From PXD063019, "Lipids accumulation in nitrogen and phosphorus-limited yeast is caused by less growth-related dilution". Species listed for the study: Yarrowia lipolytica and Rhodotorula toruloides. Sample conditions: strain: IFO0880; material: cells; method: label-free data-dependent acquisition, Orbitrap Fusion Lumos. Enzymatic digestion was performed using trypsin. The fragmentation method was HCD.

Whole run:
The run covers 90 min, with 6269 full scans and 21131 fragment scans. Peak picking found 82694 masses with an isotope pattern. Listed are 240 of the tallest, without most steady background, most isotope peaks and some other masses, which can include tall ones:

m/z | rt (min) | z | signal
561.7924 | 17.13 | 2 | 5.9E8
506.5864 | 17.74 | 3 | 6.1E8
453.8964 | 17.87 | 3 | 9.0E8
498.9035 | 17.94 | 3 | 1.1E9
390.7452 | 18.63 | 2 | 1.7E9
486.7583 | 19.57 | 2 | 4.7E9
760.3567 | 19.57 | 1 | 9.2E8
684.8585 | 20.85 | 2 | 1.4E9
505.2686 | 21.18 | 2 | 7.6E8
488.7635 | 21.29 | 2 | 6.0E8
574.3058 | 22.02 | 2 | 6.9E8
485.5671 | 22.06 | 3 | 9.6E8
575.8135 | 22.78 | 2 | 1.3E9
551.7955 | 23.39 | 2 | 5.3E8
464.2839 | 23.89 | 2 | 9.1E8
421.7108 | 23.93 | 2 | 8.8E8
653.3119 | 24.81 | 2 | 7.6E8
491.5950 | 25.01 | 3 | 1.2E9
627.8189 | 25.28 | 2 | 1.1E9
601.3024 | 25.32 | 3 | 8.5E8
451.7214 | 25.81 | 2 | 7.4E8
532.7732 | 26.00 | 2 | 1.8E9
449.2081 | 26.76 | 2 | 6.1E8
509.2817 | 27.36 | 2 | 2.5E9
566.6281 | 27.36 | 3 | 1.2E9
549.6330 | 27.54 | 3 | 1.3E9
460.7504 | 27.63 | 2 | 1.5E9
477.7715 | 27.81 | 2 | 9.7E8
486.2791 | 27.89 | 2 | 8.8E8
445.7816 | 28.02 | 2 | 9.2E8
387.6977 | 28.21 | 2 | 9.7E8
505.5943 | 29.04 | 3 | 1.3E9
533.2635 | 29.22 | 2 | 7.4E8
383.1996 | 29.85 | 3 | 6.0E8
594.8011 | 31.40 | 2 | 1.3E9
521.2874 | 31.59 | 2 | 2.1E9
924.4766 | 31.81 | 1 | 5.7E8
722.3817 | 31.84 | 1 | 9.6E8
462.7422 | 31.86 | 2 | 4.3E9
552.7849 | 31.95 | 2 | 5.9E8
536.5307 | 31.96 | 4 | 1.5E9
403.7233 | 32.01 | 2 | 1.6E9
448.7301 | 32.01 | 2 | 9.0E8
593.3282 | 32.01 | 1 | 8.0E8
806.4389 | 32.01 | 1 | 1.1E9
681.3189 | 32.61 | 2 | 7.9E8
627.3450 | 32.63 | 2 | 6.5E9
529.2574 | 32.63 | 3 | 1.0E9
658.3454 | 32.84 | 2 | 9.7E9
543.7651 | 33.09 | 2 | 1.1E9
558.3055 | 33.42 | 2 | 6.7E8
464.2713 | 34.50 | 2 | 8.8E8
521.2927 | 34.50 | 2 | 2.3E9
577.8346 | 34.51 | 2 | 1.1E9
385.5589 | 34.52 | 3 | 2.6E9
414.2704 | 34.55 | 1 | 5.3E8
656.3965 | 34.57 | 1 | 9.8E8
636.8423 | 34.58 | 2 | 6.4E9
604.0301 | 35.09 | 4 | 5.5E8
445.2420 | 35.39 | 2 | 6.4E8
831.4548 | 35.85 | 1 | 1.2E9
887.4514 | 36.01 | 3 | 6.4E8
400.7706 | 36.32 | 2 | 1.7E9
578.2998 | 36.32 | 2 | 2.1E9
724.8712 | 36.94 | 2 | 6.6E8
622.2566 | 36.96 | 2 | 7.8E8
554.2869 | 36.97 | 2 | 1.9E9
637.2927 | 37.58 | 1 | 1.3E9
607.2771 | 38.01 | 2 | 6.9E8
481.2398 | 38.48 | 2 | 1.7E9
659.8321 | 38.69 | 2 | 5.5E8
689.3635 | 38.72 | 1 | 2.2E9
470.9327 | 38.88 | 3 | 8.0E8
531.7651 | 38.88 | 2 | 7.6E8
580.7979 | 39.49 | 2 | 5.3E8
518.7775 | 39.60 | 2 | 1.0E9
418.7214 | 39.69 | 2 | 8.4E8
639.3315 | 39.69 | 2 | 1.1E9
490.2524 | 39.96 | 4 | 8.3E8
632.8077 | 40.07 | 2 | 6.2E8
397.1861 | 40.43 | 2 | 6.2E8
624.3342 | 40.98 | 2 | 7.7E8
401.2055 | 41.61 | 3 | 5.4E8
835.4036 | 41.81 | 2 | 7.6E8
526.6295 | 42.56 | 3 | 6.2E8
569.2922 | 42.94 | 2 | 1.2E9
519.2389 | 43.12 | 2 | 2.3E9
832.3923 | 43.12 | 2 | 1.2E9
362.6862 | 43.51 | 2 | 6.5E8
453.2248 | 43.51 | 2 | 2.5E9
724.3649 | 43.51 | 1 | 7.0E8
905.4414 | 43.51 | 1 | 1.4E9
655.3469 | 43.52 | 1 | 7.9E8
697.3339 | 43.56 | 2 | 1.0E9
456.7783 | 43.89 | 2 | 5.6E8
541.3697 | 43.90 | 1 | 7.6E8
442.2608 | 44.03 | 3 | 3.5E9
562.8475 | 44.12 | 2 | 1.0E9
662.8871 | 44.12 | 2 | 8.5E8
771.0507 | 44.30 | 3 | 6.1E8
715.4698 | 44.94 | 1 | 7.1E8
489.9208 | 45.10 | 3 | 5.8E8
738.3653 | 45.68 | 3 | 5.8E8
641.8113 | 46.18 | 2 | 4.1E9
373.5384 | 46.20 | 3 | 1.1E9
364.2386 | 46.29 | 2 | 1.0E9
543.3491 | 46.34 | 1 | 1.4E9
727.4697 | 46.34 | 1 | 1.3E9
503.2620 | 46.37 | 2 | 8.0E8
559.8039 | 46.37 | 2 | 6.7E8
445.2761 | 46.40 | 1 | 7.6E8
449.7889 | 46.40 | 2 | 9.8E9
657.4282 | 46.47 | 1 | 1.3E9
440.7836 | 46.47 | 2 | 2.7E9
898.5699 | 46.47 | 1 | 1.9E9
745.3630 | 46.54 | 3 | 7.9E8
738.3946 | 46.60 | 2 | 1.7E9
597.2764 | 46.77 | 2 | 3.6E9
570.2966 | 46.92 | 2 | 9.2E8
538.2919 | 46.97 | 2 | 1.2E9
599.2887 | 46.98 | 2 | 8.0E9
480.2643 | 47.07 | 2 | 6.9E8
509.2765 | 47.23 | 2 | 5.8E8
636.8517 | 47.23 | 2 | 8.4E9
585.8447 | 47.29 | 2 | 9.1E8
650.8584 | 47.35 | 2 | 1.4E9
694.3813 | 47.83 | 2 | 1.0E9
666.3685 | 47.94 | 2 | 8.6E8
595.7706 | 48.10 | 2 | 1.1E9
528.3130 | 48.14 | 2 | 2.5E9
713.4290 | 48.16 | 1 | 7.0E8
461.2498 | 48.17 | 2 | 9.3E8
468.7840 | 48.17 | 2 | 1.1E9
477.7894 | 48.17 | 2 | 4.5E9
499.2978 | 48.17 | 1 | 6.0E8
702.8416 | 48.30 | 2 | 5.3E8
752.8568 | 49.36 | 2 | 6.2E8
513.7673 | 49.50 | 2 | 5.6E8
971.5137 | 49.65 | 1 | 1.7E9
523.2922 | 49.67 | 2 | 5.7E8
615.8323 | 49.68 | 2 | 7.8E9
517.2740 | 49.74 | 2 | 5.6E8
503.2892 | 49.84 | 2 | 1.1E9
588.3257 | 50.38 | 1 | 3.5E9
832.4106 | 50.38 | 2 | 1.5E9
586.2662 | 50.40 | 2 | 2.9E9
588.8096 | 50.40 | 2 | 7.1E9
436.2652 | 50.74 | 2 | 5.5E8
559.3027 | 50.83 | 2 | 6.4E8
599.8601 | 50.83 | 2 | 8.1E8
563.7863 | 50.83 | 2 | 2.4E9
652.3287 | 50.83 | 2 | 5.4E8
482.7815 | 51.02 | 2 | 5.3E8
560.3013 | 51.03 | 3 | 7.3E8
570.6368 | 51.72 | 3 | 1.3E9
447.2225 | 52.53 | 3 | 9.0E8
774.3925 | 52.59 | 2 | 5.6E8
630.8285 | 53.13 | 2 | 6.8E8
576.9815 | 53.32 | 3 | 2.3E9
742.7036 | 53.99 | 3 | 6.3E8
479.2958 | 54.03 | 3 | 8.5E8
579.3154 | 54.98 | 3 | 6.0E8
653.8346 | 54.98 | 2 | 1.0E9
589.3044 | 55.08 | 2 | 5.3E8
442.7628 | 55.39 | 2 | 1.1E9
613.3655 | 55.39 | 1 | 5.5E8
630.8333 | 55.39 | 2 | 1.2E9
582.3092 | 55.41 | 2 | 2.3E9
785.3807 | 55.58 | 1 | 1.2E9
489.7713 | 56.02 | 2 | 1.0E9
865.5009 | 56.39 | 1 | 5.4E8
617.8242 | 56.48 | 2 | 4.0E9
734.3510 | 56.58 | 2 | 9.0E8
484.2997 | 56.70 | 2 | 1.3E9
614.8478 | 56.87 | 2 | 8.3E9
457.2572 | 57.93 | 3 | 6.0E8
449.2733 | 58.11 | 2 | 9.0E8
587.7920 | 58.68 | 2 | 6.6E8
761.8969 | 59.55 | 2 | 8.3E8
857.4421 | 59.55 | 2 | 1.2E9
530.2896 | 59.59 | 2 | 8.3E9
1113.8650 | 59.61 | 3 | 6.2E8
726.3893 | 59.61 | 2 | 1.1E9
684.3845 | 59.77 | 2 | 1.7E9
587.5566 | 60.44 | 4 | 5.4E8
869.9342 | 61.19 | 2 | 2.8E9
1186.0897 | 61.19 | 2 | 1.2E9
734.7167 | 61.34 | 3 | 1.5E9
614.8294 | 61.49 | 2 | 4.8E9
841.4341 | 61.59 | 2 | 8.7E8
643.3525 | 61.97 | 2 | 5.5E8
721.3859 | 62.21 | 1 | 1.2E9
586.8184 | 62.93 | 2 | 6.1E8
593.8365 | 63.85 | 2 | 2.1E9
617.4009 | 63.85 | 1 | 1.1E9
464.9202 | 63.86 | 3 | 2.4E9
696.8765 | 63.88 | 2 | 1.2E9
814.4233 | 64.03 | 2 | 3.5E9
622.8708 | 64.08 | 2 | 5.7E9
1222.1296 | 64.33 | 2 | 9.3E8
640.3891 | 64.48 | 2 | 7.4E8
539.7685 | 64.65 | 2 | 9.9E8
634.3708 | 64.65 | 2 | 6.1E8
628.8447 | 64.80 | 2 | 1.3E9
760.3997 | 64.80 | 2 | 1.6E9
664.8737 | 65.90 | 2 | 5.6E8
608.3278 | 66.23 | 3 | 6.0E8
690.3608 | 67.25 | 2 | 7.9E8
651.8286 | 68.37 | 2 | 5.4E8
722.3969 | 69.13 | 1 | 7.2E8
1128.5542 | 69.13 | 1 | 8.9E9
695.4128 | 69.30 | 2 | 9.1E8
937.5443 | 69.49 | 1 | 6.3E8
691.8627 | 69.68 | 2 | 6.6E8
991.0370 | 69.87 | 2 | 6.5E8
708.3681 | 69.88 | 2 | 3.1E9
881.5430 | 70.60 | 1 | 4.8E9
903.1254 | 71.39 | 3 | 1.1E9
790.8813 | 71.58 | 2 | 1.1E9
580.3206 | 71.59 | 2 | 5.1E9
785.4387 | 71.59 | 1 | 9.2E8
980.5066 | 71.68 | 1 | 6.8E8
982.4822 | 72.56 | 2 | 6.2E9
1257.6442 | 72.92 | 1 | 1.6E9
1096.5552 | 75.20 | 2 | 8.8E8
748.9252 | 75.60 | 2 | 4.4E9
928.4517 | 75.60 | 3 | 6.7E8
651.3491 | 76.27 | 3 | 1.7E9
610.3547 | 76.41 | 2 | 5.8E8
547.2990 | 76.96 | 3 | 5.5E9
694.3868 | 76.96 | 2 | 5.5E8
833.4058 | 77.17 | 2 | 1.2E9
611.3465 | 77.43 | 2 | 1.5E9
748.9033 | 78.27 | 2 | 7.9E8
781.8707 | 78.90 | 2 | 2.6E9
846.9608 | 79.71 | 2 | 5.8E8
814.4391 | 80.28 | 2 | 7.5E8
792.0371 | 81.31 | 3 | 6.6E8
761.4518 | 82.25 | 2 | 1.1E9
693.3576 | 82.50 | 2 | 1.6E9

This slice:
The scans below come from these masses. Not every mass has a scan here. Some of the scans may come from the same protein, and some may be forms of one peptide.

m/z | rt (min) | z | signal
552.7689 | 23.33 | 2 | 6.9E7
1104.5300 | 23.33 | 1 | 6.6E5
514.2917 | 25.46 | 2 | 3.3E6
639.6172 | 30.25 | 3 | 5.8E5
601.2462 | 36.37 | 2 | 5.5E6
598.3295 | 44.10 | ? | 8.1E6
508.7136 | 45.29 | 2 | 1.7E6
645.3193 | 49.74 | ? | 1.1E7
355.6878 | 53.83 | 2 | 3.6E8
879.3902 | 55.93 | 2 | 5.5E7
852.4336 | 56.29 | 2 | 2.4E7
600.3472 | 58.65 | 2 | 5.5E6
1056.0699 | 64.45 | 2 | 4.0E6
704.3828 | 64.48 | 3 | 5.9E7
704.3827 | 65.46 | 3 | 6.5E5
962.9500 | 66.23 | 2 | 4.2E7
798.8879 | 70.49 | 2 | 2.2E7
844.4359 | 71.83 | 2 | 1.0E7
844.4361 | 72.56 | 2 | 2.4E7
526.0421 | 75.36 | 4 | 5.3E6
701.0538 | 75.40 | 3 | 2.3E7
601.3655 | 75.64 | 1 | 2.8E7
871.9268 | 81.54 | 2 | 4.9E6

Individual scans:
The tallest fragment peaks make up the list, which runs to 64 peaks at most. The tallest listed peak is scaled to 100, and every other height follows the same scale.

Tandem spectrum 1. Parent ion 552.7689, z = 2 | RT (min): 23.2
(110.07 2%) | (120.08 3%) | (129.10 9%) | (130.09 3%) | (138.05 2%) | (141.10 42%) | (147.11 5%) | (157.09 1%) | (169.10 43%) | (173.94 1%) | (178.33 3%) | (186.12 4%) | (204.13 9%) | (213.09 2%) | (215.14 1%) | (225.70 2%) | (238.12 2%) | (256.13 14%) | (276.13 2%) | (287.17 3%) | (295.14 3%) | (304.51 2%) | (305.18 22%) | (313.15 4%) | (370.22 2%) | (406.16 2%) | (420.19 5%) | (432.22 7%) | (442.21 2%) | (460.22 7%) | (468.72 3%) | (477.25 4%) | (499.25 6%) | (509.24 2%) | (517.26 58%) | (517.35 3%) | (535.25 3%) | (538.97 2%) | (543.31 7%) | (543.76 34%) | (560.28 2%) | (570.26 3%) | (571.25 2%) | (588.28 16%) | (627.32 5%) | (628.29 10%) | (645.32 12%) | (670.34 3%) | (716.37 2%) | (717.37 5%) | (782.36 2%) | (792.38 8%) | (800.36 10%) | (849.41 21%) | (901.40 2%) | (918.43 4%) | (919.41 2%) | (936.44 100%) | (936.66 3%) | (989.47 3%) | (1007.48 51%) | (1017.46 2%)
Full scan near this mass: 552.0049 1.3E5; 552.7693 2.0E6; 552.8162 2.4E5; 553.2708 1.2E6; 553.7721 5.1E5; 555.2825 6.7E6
Likeliest peptide: PASGFQPDTGK
Probability correct: 0.99
Peaks accounted for:
120.08: immonium F
129.10: y1-H2O
130.09: y1-NH3
141.10: a2
147.11: y1
169.10: b2
186.12: y2-H2O
204.13: y2
213.09: internal PD
238.12: b3-H2O
256.13: b3
276.13: internal FQ
287.17: y3-H2O
295.14: b4-H2O
305.18: y3
313.15: b4
432.22: a5
442.21: b5-H2O
460.22: b5
468.72: y9++
499.25: y5-H2O
517.26: y5
543.76: precursor-H2O++
560.28: a6
570.26: b6-H2O
571.25: b6-NH3
588.28: b6
627.32: y6-H2O
628.29: y6-NH3
645.32: y6
782.36: b8-H2O
792.38: y7
800.36: b8
849.41: y8
901.40: b9
918.43: y9-H2O
919.41: y9-NH3
936.44: y9
989.47: y10-H2O
1007.48: y10

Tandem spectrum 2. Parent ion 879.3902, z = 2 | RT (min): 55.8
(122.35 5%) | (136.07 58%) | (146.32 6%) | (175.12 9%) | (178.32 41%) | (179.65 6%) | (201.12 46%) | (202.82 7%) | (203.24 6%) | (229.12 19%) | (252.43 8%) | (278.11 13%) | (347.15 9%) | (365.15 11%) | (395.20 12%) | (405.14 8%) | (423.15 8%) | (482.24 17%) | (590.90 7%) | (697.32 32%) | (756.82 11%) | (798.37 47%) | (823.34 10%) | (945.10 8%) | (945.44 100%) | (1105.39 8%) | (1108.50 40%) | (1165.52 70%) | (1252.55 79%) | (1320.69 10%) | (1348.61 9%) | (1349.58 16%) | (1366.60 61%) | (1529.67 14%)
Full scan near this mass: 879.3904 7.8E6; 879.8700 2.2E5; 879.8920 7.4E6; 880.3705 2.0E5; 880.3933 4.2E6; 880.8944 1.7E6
Likeliest peptide: DIYNSGYFTSQSGYR
Probability correct: 0.99
Peaks accounted for:
136.07: immonium Y
175.12: y1
201.12: a2
229.12: b2
278.11: internal YN
365.15: internal YNS
395.20: y3
482.24: y4
697.32: y6
756.82: y13-NH3++
798.37: y7
945.44: y8
1108.50: y9
1165.52: y10
1252.55: y11
1349.58: y12-NH3
1366.60: y12
1529.67: y13

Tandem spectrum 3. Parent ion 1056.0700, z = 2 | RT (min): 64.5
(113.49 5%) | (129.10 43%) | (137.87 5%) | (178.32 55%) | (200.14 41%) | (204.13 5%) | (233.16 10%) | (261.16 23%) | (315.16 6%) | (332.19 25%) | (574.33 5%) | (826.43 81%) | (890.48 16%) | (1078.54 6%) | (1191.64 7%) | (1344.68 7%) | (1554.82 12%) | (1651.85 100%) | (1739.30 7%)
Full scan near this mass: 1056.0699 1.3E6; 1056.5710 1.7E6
Likeliest peptide: FLAKPPIGEEVQVEIEQGK
Probability correct: 0.90
Peaks accounted for:
129.10: y1-H2O
200.14: internal AK
204.13: y2
233.16: a2
261.16: b2
315.16: y3-NH3
332.19: b3
574.33: y5
826.43: y15++
890.48: b16++
1344.68: y12
1554.82: y14
1651.85: y15

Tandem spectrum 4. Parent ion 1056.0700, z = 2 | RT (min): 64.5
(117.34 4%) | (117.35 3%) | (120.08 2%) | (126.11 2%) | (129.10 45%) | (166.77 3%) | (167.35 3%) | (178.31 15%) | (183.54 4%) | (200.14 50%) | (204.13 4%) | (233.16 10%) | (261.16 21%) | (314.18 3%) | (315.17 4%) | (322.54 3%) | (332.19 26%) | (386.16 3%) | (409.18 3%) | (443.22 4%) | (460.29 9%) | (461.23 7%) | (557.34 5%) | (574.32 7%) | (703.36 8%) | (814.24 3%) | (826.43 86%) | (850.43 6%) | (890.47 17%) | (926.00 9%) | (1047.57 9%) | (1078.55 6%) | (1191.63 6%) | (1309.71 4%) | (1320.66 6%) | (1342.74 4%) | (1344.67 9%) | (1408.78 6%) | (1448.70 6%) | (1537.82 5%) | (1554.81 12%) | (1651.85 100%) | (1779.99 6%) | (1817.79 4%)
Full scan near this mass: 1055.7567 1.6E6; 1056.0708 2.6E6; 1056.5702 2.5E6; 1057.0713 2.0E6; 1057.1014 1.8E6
The same precursor as scan 3 and at about the same time. Shared peaks include that scan's b3, b16++, y2, y5, y12, y14, y15 and y15++.
Likeliest peptide: FLAKPPIGEEVQVEIEQGK
Probability correct: 0.99
Peaks accounted for:
120.08: immonium F
129.10: y1-H2O
200.14: internal AK
204.13: y2
233.16: a2
261.16: b2
314.18: b3-H2O
315.17: y3-NH3
332.19: b3
443.22: y4-H2O
460.29: b4
461.23: y4
557.34: b5
574.32: y5
703.36: y6
826.43: y15++
890.47: b16++
926.00: y17++
1047.57: precursor-NH3++
1309.71: b12
1344.67: y12
1408.78: b13
1537.82: b14
1554.81: y14
1651.85: y15

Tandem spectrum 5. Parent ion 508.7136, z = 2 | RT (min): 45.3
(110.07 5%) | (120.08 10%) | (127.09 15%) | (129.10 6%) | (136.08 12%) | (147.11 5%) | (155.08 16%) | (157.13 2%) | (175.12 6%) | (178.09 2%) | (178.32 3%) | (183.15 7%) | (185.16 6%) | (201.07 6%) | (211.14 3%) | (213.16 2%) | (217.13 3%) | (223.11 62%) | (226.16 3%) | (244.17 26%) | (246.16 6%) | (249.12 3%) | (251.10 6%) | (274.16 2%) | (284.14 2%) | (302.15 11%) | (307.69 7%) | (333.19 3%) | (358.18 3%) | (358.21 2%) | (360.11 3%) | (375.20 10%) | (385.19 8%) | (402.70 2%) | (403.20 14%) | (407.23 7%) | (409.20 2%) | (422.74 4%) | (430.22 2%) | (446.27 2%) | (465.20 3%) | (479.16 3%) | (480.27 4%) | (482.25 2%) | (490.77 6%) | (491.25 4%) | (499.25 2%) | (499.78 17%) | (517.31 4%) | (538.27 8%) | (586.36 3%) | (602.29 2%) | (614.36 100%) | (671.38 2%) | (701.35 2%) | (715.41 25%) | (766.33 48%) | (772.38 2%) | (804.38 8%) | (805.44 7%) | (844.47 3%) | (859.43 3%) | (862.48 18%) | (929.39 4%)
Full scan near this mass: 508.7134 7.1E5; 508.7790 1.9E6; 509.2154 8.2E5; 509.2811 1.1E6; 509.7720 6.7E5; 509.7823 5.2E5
Likeliest peptide: SYC(+125.05)MYPK
Probability correct: 0.99
Peaks accounted for:
129.10: y1-H2O
136.08: immonium Y
147.11: y1
223.11: a2
226.16: y2-H2O
244.17: y2
251.10: b2
407.23: y3
465.20: y6++
479.16: b3
538.27: y4
766.33: y5
929.39: y6

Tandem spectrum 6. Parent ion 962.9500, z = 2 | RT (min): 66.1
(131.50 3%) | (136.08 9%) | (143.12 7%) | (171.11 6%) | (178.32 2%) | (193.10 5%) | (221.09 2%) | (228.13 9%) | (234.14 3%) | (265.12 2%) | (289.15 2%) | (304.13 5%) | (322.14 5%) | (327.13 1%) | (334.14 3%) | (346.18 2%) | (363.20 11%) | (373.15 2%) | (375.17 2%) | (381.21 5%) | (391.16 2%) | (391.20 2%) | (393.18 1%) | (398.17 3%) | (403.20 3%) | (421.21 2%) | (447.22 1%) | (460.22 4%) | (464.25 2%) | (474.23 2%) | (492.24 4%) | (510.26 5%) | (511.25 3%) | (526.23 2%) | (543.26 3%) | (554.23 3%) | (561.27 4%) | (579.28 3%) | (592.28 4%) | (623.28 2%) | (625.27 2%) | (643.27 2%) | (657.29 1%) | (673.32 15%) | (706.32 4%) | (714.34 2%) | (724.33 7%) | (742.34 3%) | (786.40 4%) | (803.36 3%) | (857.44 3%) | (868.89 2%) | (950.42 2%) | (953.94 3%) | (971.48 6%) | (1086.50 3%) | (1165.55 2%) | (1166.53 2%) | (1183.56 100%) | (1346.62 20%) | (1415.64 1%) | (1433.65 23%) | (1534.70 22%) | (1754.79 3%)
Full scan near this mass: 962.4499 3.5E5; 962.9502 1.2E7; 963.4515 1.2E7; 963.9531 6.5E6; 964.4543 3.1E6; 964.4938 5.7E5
Likeliest peptide: AVGYTSYPDNAIYEFSK
Probability correct: 0.99
Peaks accounted for:
136.08: immonium Y
143.12: a2
171.11: b2
193.10: internal GY-CO
221.09: internal GY
228.13: b3
234.14: y2
265.12: internal YT
304.13: internal GYT-H2O
322.14: internal GYT
327.13: internal PDN
363.20: y3-H2O
381.21: y3
391.20: b4
398.17: internal PDNA
421.21: internal VGYT
464.25: a5
474.23: b5-H2O
492.24: b5
510.26: y4
511.25: internal PDNAI
561.27: b6-H2O
579.28: b6
592.28: y10++
673.32: y5
714.34: a7
724.33: b7-H2O
742.34: b7
786.40: y6
857.44: y7
868.89: y15-H2O++
953.94: precursor-H2O++
971.48: y8
1086.50: y9
1165.55: y10-H2O
1166.53: y10-NH3
1183.56: y10
1346.62: y11
1415.64: b13
1433.65: y12
1534.70: y13
1754.79: y15

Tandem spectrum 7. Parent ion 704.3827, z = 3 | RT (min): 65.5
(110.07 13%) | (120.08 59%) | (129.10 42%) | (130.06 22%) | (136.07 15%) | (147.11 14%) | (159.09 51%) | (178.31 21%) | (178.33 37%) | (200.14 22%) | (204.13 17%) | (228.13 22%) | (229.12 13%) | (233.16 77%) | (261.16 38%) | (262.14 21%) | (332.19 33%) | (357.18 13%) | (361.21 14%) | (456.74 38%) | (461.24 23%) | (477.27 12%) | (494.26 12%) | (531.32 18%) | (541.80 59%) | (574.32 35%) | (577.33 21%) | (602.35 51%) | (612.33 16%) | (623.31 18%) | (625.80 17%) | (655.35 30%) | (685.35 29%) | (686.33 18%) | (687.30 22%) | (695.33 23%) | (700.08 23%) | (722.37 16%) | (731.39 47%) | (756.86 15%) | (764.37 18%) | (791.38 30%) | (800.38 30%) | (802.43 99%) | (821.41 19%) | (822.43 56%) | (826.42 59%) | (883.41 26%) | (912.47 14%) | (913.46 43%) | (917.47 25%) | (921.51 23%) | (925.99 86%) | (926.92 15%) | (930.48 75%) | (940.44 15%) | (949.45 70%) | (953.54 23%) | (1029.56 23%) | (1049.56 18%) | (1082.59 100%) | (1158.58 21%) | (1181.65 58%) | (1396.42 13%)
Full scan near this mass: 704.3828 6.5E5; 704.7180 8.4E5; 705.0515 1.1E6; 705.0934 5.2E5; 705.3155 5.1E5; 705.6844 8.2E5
The same neutral mass as scan 3, at another charge. The peaks in common include scan 3's b2, b3, y2, y5 and y15++.
Likeliest peptide: FLAKPPIGEEVQVEIEQGK
Probability correct: 0.99
Peaks accounted for:
120.08: immonium F
129.10: y1-H2O
147.11: y1
200.14: internal AK
204.13: y2
228.13: internal VQ
229.12: internal EV
233.16: a2
261.16: b2
332.19: b3
357.18: internal EVQ
456.74: y8-H2O++
461.24: y4
477.27: b9++
494.26: internal PPIGE
541.80: b10++
574.32: y5
655.35: b12++
685.35: y6-H2O
686.33: y6-NH3
802.43: y7
826.42: y15++
912.47: y8-H2O
913.46: y8-NH3
917.47: y17-NH3++
925.99: y17++
930.48: y8
953.54: b9
1029.56: y9
1082.59: b10
1158.58: y10
1181.65: b11

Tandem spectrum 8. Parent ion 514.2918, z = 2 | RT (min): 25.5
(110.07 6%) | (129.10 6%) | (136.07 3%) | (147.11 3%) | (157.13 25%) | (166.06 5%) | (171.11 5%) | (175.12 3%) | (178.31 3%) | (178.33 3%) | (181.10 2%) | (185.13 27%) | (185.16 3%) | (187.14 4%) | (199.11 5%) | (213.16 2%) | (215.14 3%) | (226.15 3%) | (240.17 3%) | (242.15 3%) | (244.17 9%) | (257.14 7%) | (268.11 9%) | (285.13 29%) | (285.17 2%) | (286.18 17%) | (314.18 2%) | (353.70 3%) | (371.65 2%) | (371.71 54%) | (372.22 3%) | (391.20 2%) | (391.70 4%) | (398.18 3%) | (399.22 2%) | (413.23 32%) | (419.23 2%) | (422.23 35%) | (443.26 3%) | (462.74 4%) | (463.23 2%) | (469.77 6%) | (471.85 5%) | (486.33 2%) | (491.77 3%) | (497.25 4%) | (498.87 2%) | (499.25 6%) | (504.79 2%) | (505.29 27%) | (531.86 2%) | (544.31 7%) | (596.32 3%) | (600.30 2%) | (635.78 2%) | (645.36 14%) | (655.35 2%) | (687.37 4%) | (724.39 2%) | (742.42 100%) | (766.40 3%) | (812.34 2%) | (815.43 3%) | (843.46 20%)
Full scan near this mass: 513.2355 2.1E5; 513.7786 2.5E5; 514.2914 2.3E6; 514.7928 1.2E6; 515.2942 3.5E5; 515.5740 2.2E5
Likeliest peptide: ALTPTTAQPK
Probability correct: 0.99
Peaks accounted for:
129.10: y1-H2O
147.11: y1
157.13: a2
171.11: internal TP-CO
181.10: internal TP-H2O
185.13: b2
187.14: internal LT-CO
199.11: internal TP
215.14: internal LT
226.15: y2-H2O
244.17: y2
286.18: b3
314.18: y6-H2O++
371.71: y7++
372.22: y3
413.23: y8-H2O++
422.23: y8++
443.26: y4
469.77: y9-H2O++
499.25: internal PTTAQ
505.29: precursor-H2O++
544.31: y5
645.36: y6
724.39: y7-H2O
742.42: y7
843.46: y8

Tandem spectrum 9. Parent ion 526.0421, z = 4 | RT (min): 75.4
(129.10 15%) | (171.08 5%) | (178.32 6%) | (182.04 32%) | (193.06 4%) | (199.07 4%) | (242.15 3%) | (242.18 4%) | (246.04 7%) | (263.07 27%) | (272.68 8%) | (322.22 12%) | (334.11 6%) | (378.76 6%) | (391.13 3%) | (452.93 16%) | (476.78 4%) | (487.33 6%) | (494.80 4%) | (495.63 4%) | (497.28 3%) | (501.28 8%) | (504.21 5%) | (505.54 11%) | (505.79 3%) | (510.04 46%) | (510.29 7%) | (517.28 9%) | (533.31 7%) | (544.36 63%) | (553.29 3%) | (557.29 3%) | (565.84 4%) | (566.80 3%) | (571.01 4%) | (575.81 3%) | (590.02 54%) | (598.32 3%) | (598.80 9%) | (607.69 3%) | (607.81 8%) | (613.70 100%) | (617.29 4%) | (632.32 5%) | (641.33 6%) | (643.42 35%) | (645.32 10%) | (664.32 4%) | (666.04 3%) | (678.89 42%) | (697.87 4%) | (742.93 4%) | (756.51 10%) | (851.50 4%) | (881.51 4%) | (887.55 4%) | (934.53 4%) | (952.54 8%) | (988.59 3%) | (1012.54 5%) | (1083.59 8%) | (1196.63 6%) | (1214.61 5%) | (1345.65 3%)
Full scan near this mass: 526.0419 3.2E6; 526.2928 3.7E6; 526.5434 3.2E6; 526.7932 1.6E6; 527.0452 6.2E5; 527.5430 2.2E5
Likeliest peptide: DM(+15.99)AGLLKPEAATMLVGALRK
Probability correct: 0.99
Peaks accounted for:
129.10: y1-H2O
199.07: b2-CH4SO
242.15: internal AGL
242.18: internal LK
263.07: b2
272.68: y5++
322.22: y6++
334.11: b3
378.76: y7++
391.13: b4
452.93: y13+++
487.33: y4
494.80: y9++
495.63: y14+++
497.28: y19++++
504.21: b5
510.04: precursor-CH4SO++++
510.29: precursor-CH4SO++++ M+1
544.36: y5
553.29: b6-CH4SO
557.29: b11++
565.84: y11++
571.01: y16+++
590.02: y17+++
598.80: b12-H2O++
607.81: b12++
613.70: y18+++
617.29: b6
643.42: y6
664.32: b13-H2O++
678.89: y13++
742.93: y14++
756.51: y7
887.55: y8
988.59: y9
1214.61: b12
1345.65: b13

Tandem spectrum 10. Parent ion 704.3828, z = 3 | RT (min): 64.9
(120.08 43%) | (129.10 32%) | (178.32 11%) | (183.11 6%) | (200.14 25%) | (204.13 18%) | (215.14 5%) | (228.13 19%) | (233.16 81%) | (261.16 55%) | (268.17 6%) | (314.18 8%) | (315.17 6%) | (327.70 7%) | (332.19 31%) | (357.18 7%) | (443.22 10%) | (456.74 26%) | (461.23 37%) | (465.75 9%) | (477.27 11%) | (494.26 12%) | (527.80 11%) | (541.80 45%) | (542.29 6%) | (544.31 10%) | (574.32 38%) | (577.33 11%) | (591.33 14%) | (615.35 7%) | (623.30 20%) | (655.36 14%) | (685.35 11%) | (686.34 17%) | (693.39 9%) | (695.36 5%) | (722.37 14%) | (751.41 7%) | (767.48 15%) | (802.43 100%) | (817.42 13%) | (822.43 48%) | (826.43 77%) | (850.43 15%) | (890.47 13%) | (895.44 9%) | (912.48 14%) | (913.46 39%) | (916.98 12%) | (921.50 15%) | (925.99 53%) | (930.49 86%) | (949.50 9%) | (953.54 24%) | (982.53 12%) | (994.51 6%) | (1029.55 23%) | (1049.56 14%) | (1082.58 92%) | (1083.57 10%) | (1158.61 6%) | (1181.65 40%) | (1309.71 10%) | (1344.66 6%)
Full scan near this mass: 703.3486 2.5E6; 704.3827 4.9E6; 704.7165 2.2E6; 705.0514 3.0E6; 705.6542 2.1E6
Same precursor as scan 7. Recurring here: that scan's y2, y4, y5, y7, y8, y9, y15++ and y17++.
Likeliest peptide: FLAKPPIGEEVQVEIEQGK
Probability correct: 0.99
Peaks accounted for:
120.08: immonium F
129.10: y1-H2O
200.14: internal AK
204.13: y2
228.13: internal VQ
233.16: a2
261.16: b2
268.17: internal PIG
314.18: b3-H2O
315.17: y3-NH3
327.70: b6++
332.19: b3
357.18: internal EVQ
443.22: y4-H2O
456.74: y8-H2O++
461.23: y4
465.75: y8++
477.27: b9++
494.26: internal PPIGE
541.80: b10++
574.32: y5
591.33: b11++
623.30: internal PPIGEE
655.36: b12++
685.35: y6-H2O
767.48: b7
802.43: y7
817.42: y15-H2O++
826.43: y15++
890.47: b16++
912.48: y8-H2O
913.46: y8-NH3
916.98: y17-H2O++
925.99: y17++
930.49: y8
953.54: b9
982.53: y18++
1029.55: y9
1082.58: b10
1181.65: b11
1309.71: b12
1344.66: y12

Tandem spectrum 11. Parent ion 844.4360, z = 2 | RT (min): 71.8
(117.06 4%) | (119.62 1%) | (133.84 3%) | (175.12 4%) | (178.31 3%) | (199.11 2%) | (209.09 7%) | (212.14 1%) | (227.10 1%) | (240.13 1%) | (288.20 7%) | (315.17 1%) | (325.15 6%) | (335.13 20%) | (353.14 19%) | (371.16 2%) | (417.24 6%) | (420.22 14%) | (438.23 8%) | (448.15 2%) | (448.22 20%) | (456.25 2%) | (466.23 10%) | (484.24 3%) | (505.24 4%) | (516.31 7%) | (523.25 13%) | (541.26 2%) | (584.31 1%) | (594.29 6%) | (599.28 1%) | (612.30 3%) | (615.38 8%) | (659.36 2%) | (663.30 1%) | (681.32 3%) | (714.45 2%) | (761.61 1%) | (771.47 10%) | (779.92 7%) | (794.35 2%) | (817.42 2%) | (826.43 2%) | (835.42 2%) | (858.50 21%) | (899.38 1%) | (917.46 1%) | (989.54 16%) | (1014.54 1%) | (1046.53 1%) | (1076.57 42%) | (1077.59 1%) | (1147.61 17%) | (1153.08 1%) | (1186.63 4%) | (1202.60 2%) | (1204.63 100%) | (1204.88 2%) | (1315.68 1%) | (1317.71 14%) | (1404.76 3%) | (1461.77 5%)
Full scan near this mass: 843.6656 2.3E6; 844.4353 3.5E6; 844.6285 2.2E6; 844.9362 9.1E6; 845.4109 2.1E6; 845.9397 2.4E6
Likeliest peptide: EPGSIGASMSGVVVEIR
Probability correct: 0.99
Peaks accounted for:
175.12: y1
199.11: a2
209.09: b2-H2O
227.10: b2
288.20: y2
315.17: internal GSIG
353.14: b4-H2O
371.16: b4
417.24: y3
456.25: a5
466.23: b5-H2O
484.24: b5
516.31: y4
523.25: b6-H2O
541.26: b6
584.31: a7
594.29: b7-H2O
612.30: b7
615.38: y5
659.36: y13++
681.32: b8-H2O
714.45: y6
771.47: y7
779.92: y16++
858.50: y8
899.38: b10-H2O
989.54: y9
1076.57: y10
1147.61: y11
1186.63: y12-H2O
1204.63: y12
1317.71: y13
1404.76: y14
1461.77: y15

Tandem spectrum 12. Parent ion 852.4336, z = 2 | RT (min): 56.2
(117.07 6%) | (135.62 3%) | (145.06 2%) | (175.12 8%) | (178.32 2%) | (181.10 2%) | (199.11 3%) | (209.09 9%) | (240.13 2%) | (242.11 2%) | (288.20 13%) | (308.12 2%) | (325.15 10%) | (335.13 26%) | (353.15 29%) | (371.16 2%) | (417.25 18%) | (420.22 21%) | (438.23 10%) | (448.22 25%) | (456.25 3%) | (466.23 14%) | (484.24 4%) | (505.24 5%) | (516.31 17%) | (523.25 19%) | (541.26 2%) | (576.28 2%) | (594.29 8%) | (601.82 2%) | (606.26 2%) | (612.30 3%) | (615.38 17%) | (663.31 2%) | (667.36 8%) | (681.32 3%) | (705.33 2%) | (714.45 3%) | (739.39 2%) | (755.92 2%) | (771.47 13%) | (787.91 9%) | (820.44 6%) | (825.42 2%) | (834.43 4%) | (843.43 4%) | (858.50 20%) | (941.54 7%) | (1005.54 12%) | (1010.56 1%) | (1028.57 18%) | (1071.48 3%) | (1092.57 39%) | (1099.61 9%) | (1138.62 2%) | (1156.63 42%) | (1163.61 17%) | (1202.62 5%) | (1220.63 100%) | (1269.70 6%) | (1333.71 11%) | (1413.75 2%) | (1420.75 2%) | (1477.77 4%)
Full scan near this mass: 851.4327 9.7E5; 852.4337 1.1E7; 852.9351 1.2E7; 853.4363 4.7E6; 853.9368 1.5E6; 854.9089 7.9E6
Compared with scan 11, the neutral mass is about 16.00 Da heavier. Recurring here: scan 11's y1, y2, y3, y4, y5, y6, y7 and y8. Shifted by that mass: that scan's y9 to 1005.54, y10 to 1092.57, y11 to 1163.61, y12 to 1220.63, y13 to 1333.71.
Likeliest peptide: EPGSIGASM(+15.99)SGVVVEIR
Probability correct: 0.99
Peaks accounted for:
117.07: internal GS-CO
145.06: internal GS
175.12: y1
199.11: a2
209.09: b2-H2O
242.11: internal PGS
288.20: y2
353.15: b4-H2O
371.16: b4
417.25: y3
456.25: a5
466.23: b5-H2O
484.24: b5
516.31: y4
523.25: b6-H2O
541.26: b6
594.29: b7-H2O
601.82: y12-H2O++
612.30: b7
615.38: y5
667.36: y13++
681.32: b8-H2O
714.45: y6
739.39: y15++
755.92: y16-CH4SO++
771.47: y7
787.91: y16++
820.44: precursor-CH4SO++
843.43: precursor-H2O++
858.50: y8
941.54: y9-CH4SO
1005.54: y9
1028.57: y10-CH4SO
1071.48: b12-H2O
1092.57: y10
1099.61: y11-CH4SO
1156.63: y12-CH4SO
1163.61: y11
1202.62: y12-H2O
1220.63: y12
1333.71: y13
1420.75: y14
1477.77: y15

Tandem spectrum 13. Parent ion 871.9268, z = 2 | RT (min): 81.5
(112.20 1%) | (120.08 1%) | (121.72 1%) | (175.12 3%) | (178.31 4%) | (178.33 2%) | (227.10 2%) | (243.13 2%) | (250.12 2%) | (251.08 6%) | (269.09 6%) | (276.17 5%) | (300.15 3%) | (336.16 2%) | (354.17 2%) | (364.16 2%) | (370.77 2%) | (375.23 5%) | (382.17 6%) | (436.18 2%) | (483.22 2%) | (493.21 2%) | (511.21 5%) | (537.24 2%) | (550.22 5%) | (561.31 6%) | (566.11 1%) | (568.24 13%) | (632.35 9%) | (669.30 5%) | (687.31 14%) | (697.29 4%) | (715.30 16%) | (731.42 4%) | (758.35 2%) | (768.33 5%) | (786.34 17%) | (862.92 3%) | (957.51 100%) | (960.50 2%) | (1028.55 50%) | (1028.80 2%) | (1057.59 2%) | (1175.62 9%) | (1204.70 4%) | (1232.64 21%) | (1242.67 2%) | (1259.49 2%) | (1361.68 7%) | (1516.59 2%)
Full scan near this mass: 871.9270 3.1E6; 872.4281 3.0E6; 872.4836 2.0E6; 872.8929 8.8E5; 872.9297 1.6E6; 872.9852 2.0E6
Likeliest peptide: no reliable match

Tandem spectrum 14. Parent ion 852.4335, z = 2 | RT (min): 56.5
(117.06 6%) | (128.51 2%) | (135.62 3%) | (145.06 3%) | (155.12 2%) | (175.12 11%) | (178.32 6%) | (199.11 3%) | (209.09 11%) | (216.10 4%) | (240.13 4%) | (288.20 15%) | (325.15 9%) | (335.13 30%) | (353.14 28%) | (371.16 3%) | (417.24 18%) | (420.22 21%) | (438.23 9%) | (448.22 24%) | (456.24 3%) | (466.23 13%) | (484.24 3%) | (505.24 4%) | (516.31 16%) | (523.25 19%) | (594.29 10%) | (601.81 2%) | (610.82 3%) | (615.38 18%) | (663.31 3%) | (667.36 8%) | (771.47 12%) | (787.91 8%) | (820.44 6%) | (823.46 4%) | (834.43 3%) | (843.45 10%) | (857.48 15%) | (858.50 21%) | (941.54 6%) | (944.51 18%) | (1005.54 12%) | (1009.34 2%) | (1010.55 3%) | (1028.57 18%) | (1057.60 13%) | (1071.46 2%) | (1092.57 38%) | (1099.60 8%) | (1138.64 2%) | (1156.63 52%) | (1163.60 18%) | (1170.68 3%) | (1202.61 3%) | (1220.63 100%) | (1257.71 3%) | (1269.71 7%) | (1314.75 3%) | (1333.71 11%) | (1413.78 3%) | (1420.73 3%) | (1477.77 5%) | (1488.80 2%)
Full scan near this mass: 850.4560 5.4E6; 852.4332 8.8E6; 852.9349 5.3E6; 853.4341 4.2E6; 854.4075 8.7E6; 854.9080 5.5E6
Same precursor as scan 12 and at about the same time. The peaks in common include that scan's y10, y11, y12, y13, y13++, y14, y15 and y16++.
Likeliest peptide: EPGSIGASM(+15.99)SGVVVEIR
Probability correct: 0.99
Peaks accounted for:
117.06: internal GS-CO
145.06: internal GS
175.12: y1
199.11: a2
209.09: b2-H2O
216.10: internal GAS
288.20: y2
353.14: b4-H2O
371.16: b4
417.24: y3
456.24: a5
466.23: b5-H2O
484.24: b5
516.31: y4
523.25: b6-H2O
594.29: b7-H2O
601.81: y12-H2O++
610.82: y12++
615.38: y5
667.36: y13++
771.47: y7
787.91: y16++
820.44: precursor-CH4SO++
858.50: y8
941.54: y9-CH4SO
1005.54: y9
1028.57: y10-CH4SO
1071.46: b12-H2O
1092.57: y10
1099.60: y11-CH4SO
1156.63: y12-CH4SO
1163.60: y11
1202.61: y12-H2O
1220.63: y12
1269.71: y13-CH4SO
1333.71: y13
1420.73: y14
1477.77: y15

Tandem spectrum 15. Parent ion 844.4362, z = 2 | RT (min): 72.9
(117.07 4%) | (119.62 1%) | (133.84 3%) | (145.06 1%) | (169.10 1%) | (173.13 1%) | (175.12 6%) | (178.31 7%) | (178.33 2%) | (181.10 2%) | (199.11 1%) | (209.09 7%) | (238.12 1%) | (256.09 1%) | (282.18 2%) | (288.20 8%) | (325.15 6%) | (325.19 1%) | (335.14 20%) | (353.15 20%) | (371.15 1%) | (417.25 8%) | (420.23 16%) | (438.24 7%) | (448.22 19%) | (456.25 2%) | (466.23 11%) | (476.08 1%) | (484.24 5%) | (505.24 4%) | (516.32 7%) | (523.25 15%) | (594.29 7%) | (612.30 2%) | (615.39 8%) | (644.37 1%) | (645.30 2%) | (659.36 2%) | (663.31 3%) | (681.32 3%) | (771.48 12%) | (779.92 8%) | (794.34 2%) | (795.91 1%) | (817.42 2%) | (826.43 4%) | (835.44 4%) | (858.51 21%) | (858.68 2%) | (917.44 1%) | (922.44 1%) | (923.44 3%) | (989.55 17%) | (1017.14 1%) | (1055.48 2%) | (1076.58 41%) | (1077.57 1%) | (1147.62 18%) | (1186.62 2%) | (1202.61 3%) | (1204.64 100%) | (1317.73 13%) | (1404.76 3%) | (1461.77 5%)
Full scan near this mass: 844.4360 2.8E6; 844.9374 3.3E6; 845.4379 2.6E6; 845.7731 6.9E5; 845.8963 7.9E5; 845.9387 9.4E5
The same precursor as scan 11. Shared peaks include that scan's y10, y11, y12, y13, y13++, y14, y15 and y16++.
Likeliest peptide: EPGSIGASMSGVVVEIR
Probability correct: 0.99
Peaks accounted for:
117.07: internal GS-CO
145.06: internal GS
175.12: y1
199.11: a2
209.09: b2-H2O
288.20: y2
353.15: b4-H2O
371.15: b4
417.25: y3
466.23: b5-H2O
484.24: b5
516.32: y4
523.25: b6-H2O
594.29: b7-H2O
612.30: b7
615.39: y5
659.36: y13++
681.32: b8-H2O
771.48: y7
779.92: y16++
835.44: precursor-H2O++
858.51: y8
989.55: y9
1055.48: b12-H2O
1076.58: y10
1147.62: y11
1186.62: y12-H2O
1204.64: y12
1317.73: y13
1404.76: y14
1461.77: y15

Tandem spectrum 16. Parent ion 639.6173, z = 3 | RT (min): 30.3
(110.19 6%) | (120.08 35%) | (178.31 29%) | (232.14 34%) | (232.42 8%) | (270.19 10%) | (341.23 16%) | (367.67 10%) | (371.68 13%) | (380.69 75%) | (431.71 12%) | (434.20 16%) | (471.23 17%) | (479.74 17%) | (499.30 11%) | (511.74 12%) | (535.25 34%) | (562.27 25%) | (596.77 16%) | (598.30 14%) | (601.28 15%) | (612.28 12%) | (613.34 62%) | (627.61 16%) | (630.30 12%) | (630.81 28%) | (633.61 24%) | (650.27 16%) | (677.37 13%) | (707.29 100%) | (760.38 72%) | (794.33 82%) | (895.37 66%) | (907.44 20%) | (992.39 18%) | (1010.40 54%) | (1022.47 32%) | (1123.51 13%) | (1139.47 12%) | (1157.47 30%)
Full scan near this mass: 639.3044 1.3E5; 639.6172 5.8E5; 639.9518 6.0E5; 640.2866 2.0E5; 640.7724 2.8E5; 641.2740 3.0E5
Likeliest peptide: RLAGTNM(+15.99)FDTSGDTSDGR
Probability correct: 0.99
Peaks accounted for:
120.08: immonium F
232.14: y2
270.19: b2
341.23: b3
371.68: b7-H2O++
380.69: b7++
434.20: y4
499.30: b5
511.74: b9++
535.25: y5
562.27: b10++
596.77: b11-H2O++
613.34: b6
633.61: precursor-H2O+++
650.27: y6
707.29: y7
760.38: b7
794.33: y8
895.37: y9
907.44: b8
992.39: y10-H2O
1010.40: y10
1022.47: b9
1123.51: b10
1157.47: y11

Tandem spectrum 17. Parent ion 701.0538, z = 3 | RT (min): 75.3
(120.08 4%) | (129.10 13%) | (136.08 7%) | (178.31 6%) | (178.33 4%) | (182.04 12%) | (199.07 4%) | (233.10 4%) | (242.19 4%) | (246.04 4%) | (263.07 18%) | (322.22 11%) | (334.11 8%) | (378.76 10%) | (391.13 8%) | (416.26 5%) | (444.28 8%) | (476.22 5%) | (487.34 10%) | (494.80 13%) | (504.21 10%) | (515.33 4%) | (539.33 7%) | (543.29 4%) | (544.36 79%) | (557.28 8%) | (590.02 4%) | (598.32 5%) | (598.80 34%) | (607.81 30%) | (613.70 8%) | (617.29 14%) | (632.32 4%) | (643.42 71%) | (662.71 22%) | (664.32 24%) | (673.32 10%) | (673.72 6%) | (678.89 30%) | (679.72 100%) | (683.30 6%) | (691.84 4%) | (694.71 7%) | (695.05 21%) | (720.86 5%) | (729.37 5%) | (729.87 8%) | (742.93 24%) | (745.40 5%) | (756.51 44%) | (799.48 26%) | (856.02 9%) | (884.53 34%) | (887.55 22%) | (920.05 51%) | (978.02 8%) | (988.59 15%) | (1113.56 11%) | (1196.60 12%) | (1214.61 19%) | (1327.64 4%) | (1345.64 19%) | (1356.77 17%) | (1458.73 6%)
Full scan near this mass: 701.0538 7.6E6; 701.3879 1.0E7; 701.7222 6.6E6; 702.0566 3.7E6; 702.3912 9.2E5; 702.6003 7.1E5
The same neutral mass as scan 9, in a different charge state and at about the same time. The peaks in common include that scan's y7++, y8, y9, y9++, y13++, y14++, y17+++ and y18+++.
Likeliest peptide: DM(+15.99)AGLLKPEAATMLVGALRK
Probability correct: 0.99
Peaks accounted for:
129.10: y1-H2O
199.07: b2-CH4SO
233.10: internal TM
242.19: internal LK
263.07: b2
322.22: y6++
334.11: b3
378.76: y7++
391.13: b4
444.28: y8++
476.22: a5
487.34: y4
494.80: y9++
504.21: b5
544.36: y5
557.28: b11++
590.02: y17+++
598.80: b12-H2O++
607.81: b12++
613.70: y18+++
617.29: b6
643.42: y6
662.71: y19+++
664.32: b13-H2O++
673.32: b13++
678.89: y13++
679.72: precursor-CH4SO+++
695.05: precursor-H2O+++
720.86: b14-H2O++
729.87: b14++
742.93: y14++
745.40: b7
756.51: y7
799.48: y15++
856.02: y16++
884.53: y17++
887.55: y8
920.05: y18++
978.02: b19++
988.59: y9
1113.56: b11
1196.60: b12-H2O
1214.61: b12
1327.64: b13-H2O
1345.64: b13
1356.77: y13
1458.73: b14

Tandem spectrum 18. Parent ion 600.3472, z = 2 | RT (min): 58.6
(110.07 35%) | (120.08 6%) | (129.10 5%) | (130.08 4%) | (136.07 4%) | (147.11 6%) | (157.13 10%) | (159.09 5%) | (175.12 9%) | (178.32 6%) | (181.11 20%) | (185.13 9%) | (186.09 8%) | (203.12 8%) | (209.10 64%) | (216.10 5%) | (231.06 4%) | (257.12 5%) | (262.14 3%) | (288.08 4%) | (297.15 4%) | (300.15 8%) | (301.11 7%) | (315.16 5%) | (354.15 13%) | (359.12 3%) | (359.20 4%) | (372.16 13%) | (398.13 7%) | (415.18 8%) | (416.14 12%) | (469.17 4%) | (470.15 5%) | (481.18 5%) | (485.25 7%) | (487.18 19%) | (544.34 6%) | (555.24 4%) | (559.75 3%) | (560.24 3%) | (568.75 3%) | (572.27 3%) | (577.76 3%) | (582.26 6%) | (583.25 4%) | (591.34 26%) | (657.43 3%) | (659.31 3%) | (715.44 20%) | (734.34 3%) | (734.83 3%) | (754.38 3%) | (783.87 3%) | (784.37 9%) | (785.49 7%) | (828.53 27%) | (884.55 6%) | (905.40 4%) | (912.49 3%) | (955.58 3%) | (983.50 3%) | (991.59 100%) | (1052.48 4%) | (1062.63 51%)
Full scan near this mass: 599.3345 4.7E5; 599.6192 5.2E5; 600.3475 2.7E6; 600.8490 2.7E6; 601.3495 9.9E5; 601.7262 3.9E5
Likeliest peptide: HAYLSNLLIR
Probability correct: 0.99
Peaks accounted for:
110.07: immonium H
136.07: immonium Y
175.12: y1
181.11: a2
209.10: b2
297.15: internal LSN-H2O
315.16: internal LSN
354.15: b3-H2O
372.16: b3
485.25: b4
591.34: precursor-H2O++
715.44: y6
828.53: y7
912.49: b8
991.59: y8
1062.63: y9

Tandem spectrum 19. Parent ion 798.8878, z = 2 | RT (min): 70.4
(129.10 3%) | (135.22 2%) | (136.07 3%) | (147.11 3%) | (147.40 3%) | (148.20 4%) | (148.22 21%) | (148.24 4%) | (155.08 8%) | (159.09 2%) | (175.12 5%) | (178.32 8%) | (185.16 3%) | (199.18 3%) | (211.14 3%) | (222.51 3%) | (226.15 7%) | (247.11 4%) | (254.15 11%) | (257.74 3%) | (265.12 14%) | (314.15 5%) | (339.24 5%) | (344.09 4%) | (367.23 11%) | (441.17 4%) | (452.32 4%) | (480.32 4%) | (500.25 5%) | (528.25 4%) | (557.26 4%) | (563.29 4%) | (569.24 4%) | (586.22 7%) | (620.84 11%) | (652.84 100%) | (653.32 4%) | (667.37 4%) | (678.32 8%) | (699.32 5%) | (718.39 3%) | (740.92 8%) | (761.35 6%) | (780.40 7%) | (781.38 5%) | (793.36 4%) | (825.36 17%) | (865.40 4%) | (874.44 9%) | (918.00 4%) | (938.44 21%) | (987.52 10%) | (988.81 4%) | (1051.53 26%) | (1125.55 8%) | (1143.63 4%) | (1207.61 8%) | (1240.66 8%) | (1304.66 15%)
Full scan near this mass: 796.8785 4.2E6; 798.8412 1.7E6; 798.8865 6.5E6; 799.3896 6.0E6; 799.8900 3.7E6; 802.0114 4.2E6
Likeliest peptide: EYPGVLIM(+15.99)DTTWR
Probability correct: 0.99
Peaks accounted for:
136.07: immonium Y
155.08: internal PG
159.09: immonium W
175.12: y1
254.15: internal PGV
265.12: a2
367.23: internal PGVL
480.32: internal PGVLI
528.25: b5-H2O
563.29: y4
620.84: y11-CH4SO++
652.84: y11++
678.32: y5
825.36: y6
874.44: y7-CH4SO
938.44: y7
987.52: y8-CH4SO
1051.53: y8
1207.61: y10
1240.66: y11-CH4SO
1304.66: y11

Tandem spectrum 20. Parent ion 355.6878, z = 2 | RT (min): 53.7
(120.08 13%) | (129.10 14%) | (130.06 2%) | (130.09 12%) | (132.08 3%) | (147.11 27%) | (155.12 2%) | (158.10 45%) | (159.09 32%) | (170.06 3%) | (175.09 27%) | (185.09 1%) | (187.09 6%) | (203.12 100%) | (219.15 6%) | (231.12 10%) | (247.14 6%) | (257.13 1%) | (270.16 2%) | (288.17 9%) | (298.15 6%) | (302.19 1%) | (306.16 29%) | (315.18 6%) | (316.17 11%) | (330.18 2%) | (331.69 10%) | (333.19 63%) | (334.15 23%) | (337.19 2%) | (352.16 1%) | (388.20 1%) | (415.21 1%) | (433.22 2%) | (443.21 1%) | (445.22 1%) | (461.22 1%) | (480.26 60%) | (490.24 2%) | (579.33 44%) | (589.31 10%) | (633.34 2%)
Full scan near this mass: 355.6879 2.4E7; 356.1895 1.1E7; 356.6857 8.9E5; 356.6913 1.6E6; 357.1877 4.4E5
Likeliest peptide: unassigned

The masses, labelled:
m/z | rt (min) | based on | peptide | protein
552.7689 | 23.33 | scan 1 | PASGFQPDTGK | Pyruvate carboxylase (A0A0K3CJJ9)
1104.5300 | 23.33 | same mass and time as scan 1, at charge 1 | PASGFQPDTGK | Pyruvate carboxylase (A0A0K3CJJ9)
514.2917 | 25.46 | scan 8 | ALTPTTAQPK | BY PROTMAP: gi|472580356|gb|EMS18166.1| peroxisomal biogenesis factor 5 [Rhodosporidium toruloides NP11] gi|647398419|emb|CDR42278.1| RHTO0S06e12222g1_1 [Rhodosporidium toruloides] (A0A0K3CGR8)
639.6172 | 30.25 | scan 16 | RLAGTNM(+15.99)FDTSGDTSDGR | Endochitinase (A0A0K3CEB4)
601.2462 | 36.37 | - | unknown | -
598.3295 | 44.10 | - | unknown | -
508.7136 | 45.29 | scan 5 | SYC(+125.05)MYPK | Pyruvate carboxylase (A0A0K3CJJ9)
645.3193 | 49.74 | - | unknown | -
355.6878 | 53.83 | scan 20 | unknown | -
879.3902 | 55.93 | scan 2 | DIYNSGYFTSQSGYR | Endochitinase (A0A0K3CEB4)
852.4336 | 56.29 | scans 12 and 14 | EPGSIGASM(+15.99)SGVVVEIR | Pyruvate carboxylase (A0A0K3CJJ9)
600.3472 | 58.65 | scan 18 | HAYLSNLLIR | BY PROTMAP: gi|472580356|gb|EMS18166.1| peroxisomal biogenesis factor 5 [Rhodosporidium toruloides NP11] gi|647398419|emb|CDR42278.1| RHTO0S06e12222g1_1 [Rhodosporidium toruloides] (A0A0K3CGR8)
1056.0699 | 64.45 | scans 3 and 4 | FLAKPPIGEEVQVEIEQGK | Pyruvate carboxylase (A0A0K3CJJ9)
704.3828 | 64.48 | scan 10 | FLAKPPIGEEVQVEIEQGK | Pyruvate carboxylase (A0A0K3CJJ9)
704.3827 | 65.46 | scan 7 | FLAKPPIGEEVQVEIEQGK | Pyruvate carboxylase (A0A0K3CJJ9)
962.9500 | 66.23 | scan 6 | AVGYTSYPDNAIYEFSK | Pyruvate carboxylase (A0A0K3CJJ9)
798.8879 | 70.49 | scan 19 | EYPGVLIM(+15.99)DTTWR | Pyruvate carboxylase (A0A0K3CJJ9)
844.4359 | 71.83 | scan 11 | EPGSIGASMSGVVVEIR | Pyruvate carboxylase (A0A0K3CJJ9)
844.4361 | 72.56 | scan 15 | EPGSIGASMSGVVVEIR | Pyruvate carboxylase (A0A0K3CJJ9)
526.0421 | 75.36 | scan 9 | DM(+15.99)AGLLKPEAATMLVGALRK | Pyruvate carboxylase (A0A0K3CJJ9)
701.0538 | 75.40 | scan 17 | DM(+15.99)AGLLKPEAATMLVGALRK | Pyruvate carboxylase (A0A0K3CJJ9)
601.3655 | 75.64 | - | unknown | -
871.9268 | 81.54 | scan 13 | unknown | -

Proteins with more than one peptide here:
- Scans 1, 3, 4, 5, 6, 7, 9, 10, 11, 12, 14, 15, 17 and 19: 7 peptides of Pyruvate carboxylase (FGENESH: predicted gene_9.320, A0A0K3CJJ9). These scans cover residues 383-393, 570-582, 659-675, 754-773, 1019-1025, 1048-1066 and 1118-1134 of its 1190 residues.
- Scans 2 and 16: 2 peptides of Endochitinase (FGENESH: predicted gene_2.566, A0A0K3CEB4). These scans cover residues 310-324 and 364-381 of its 422 residues.
- Scans 8 and 18: 2 peptides of BY PROTMAP: gi|472580356|gb|EMS18166.1| peroxisomal biogenesis factor 5 [Rhodosporidium toruloides NP11] gi|647398419|emb|CDR42278.1| RHTO0S06e12222g1_1 [Rhodosporidium toruloides] (FGENESH: predicted gene_3.668, A0A0K3CGR8). These scans cover residues 82-91 and 707-716 of its 891 residues.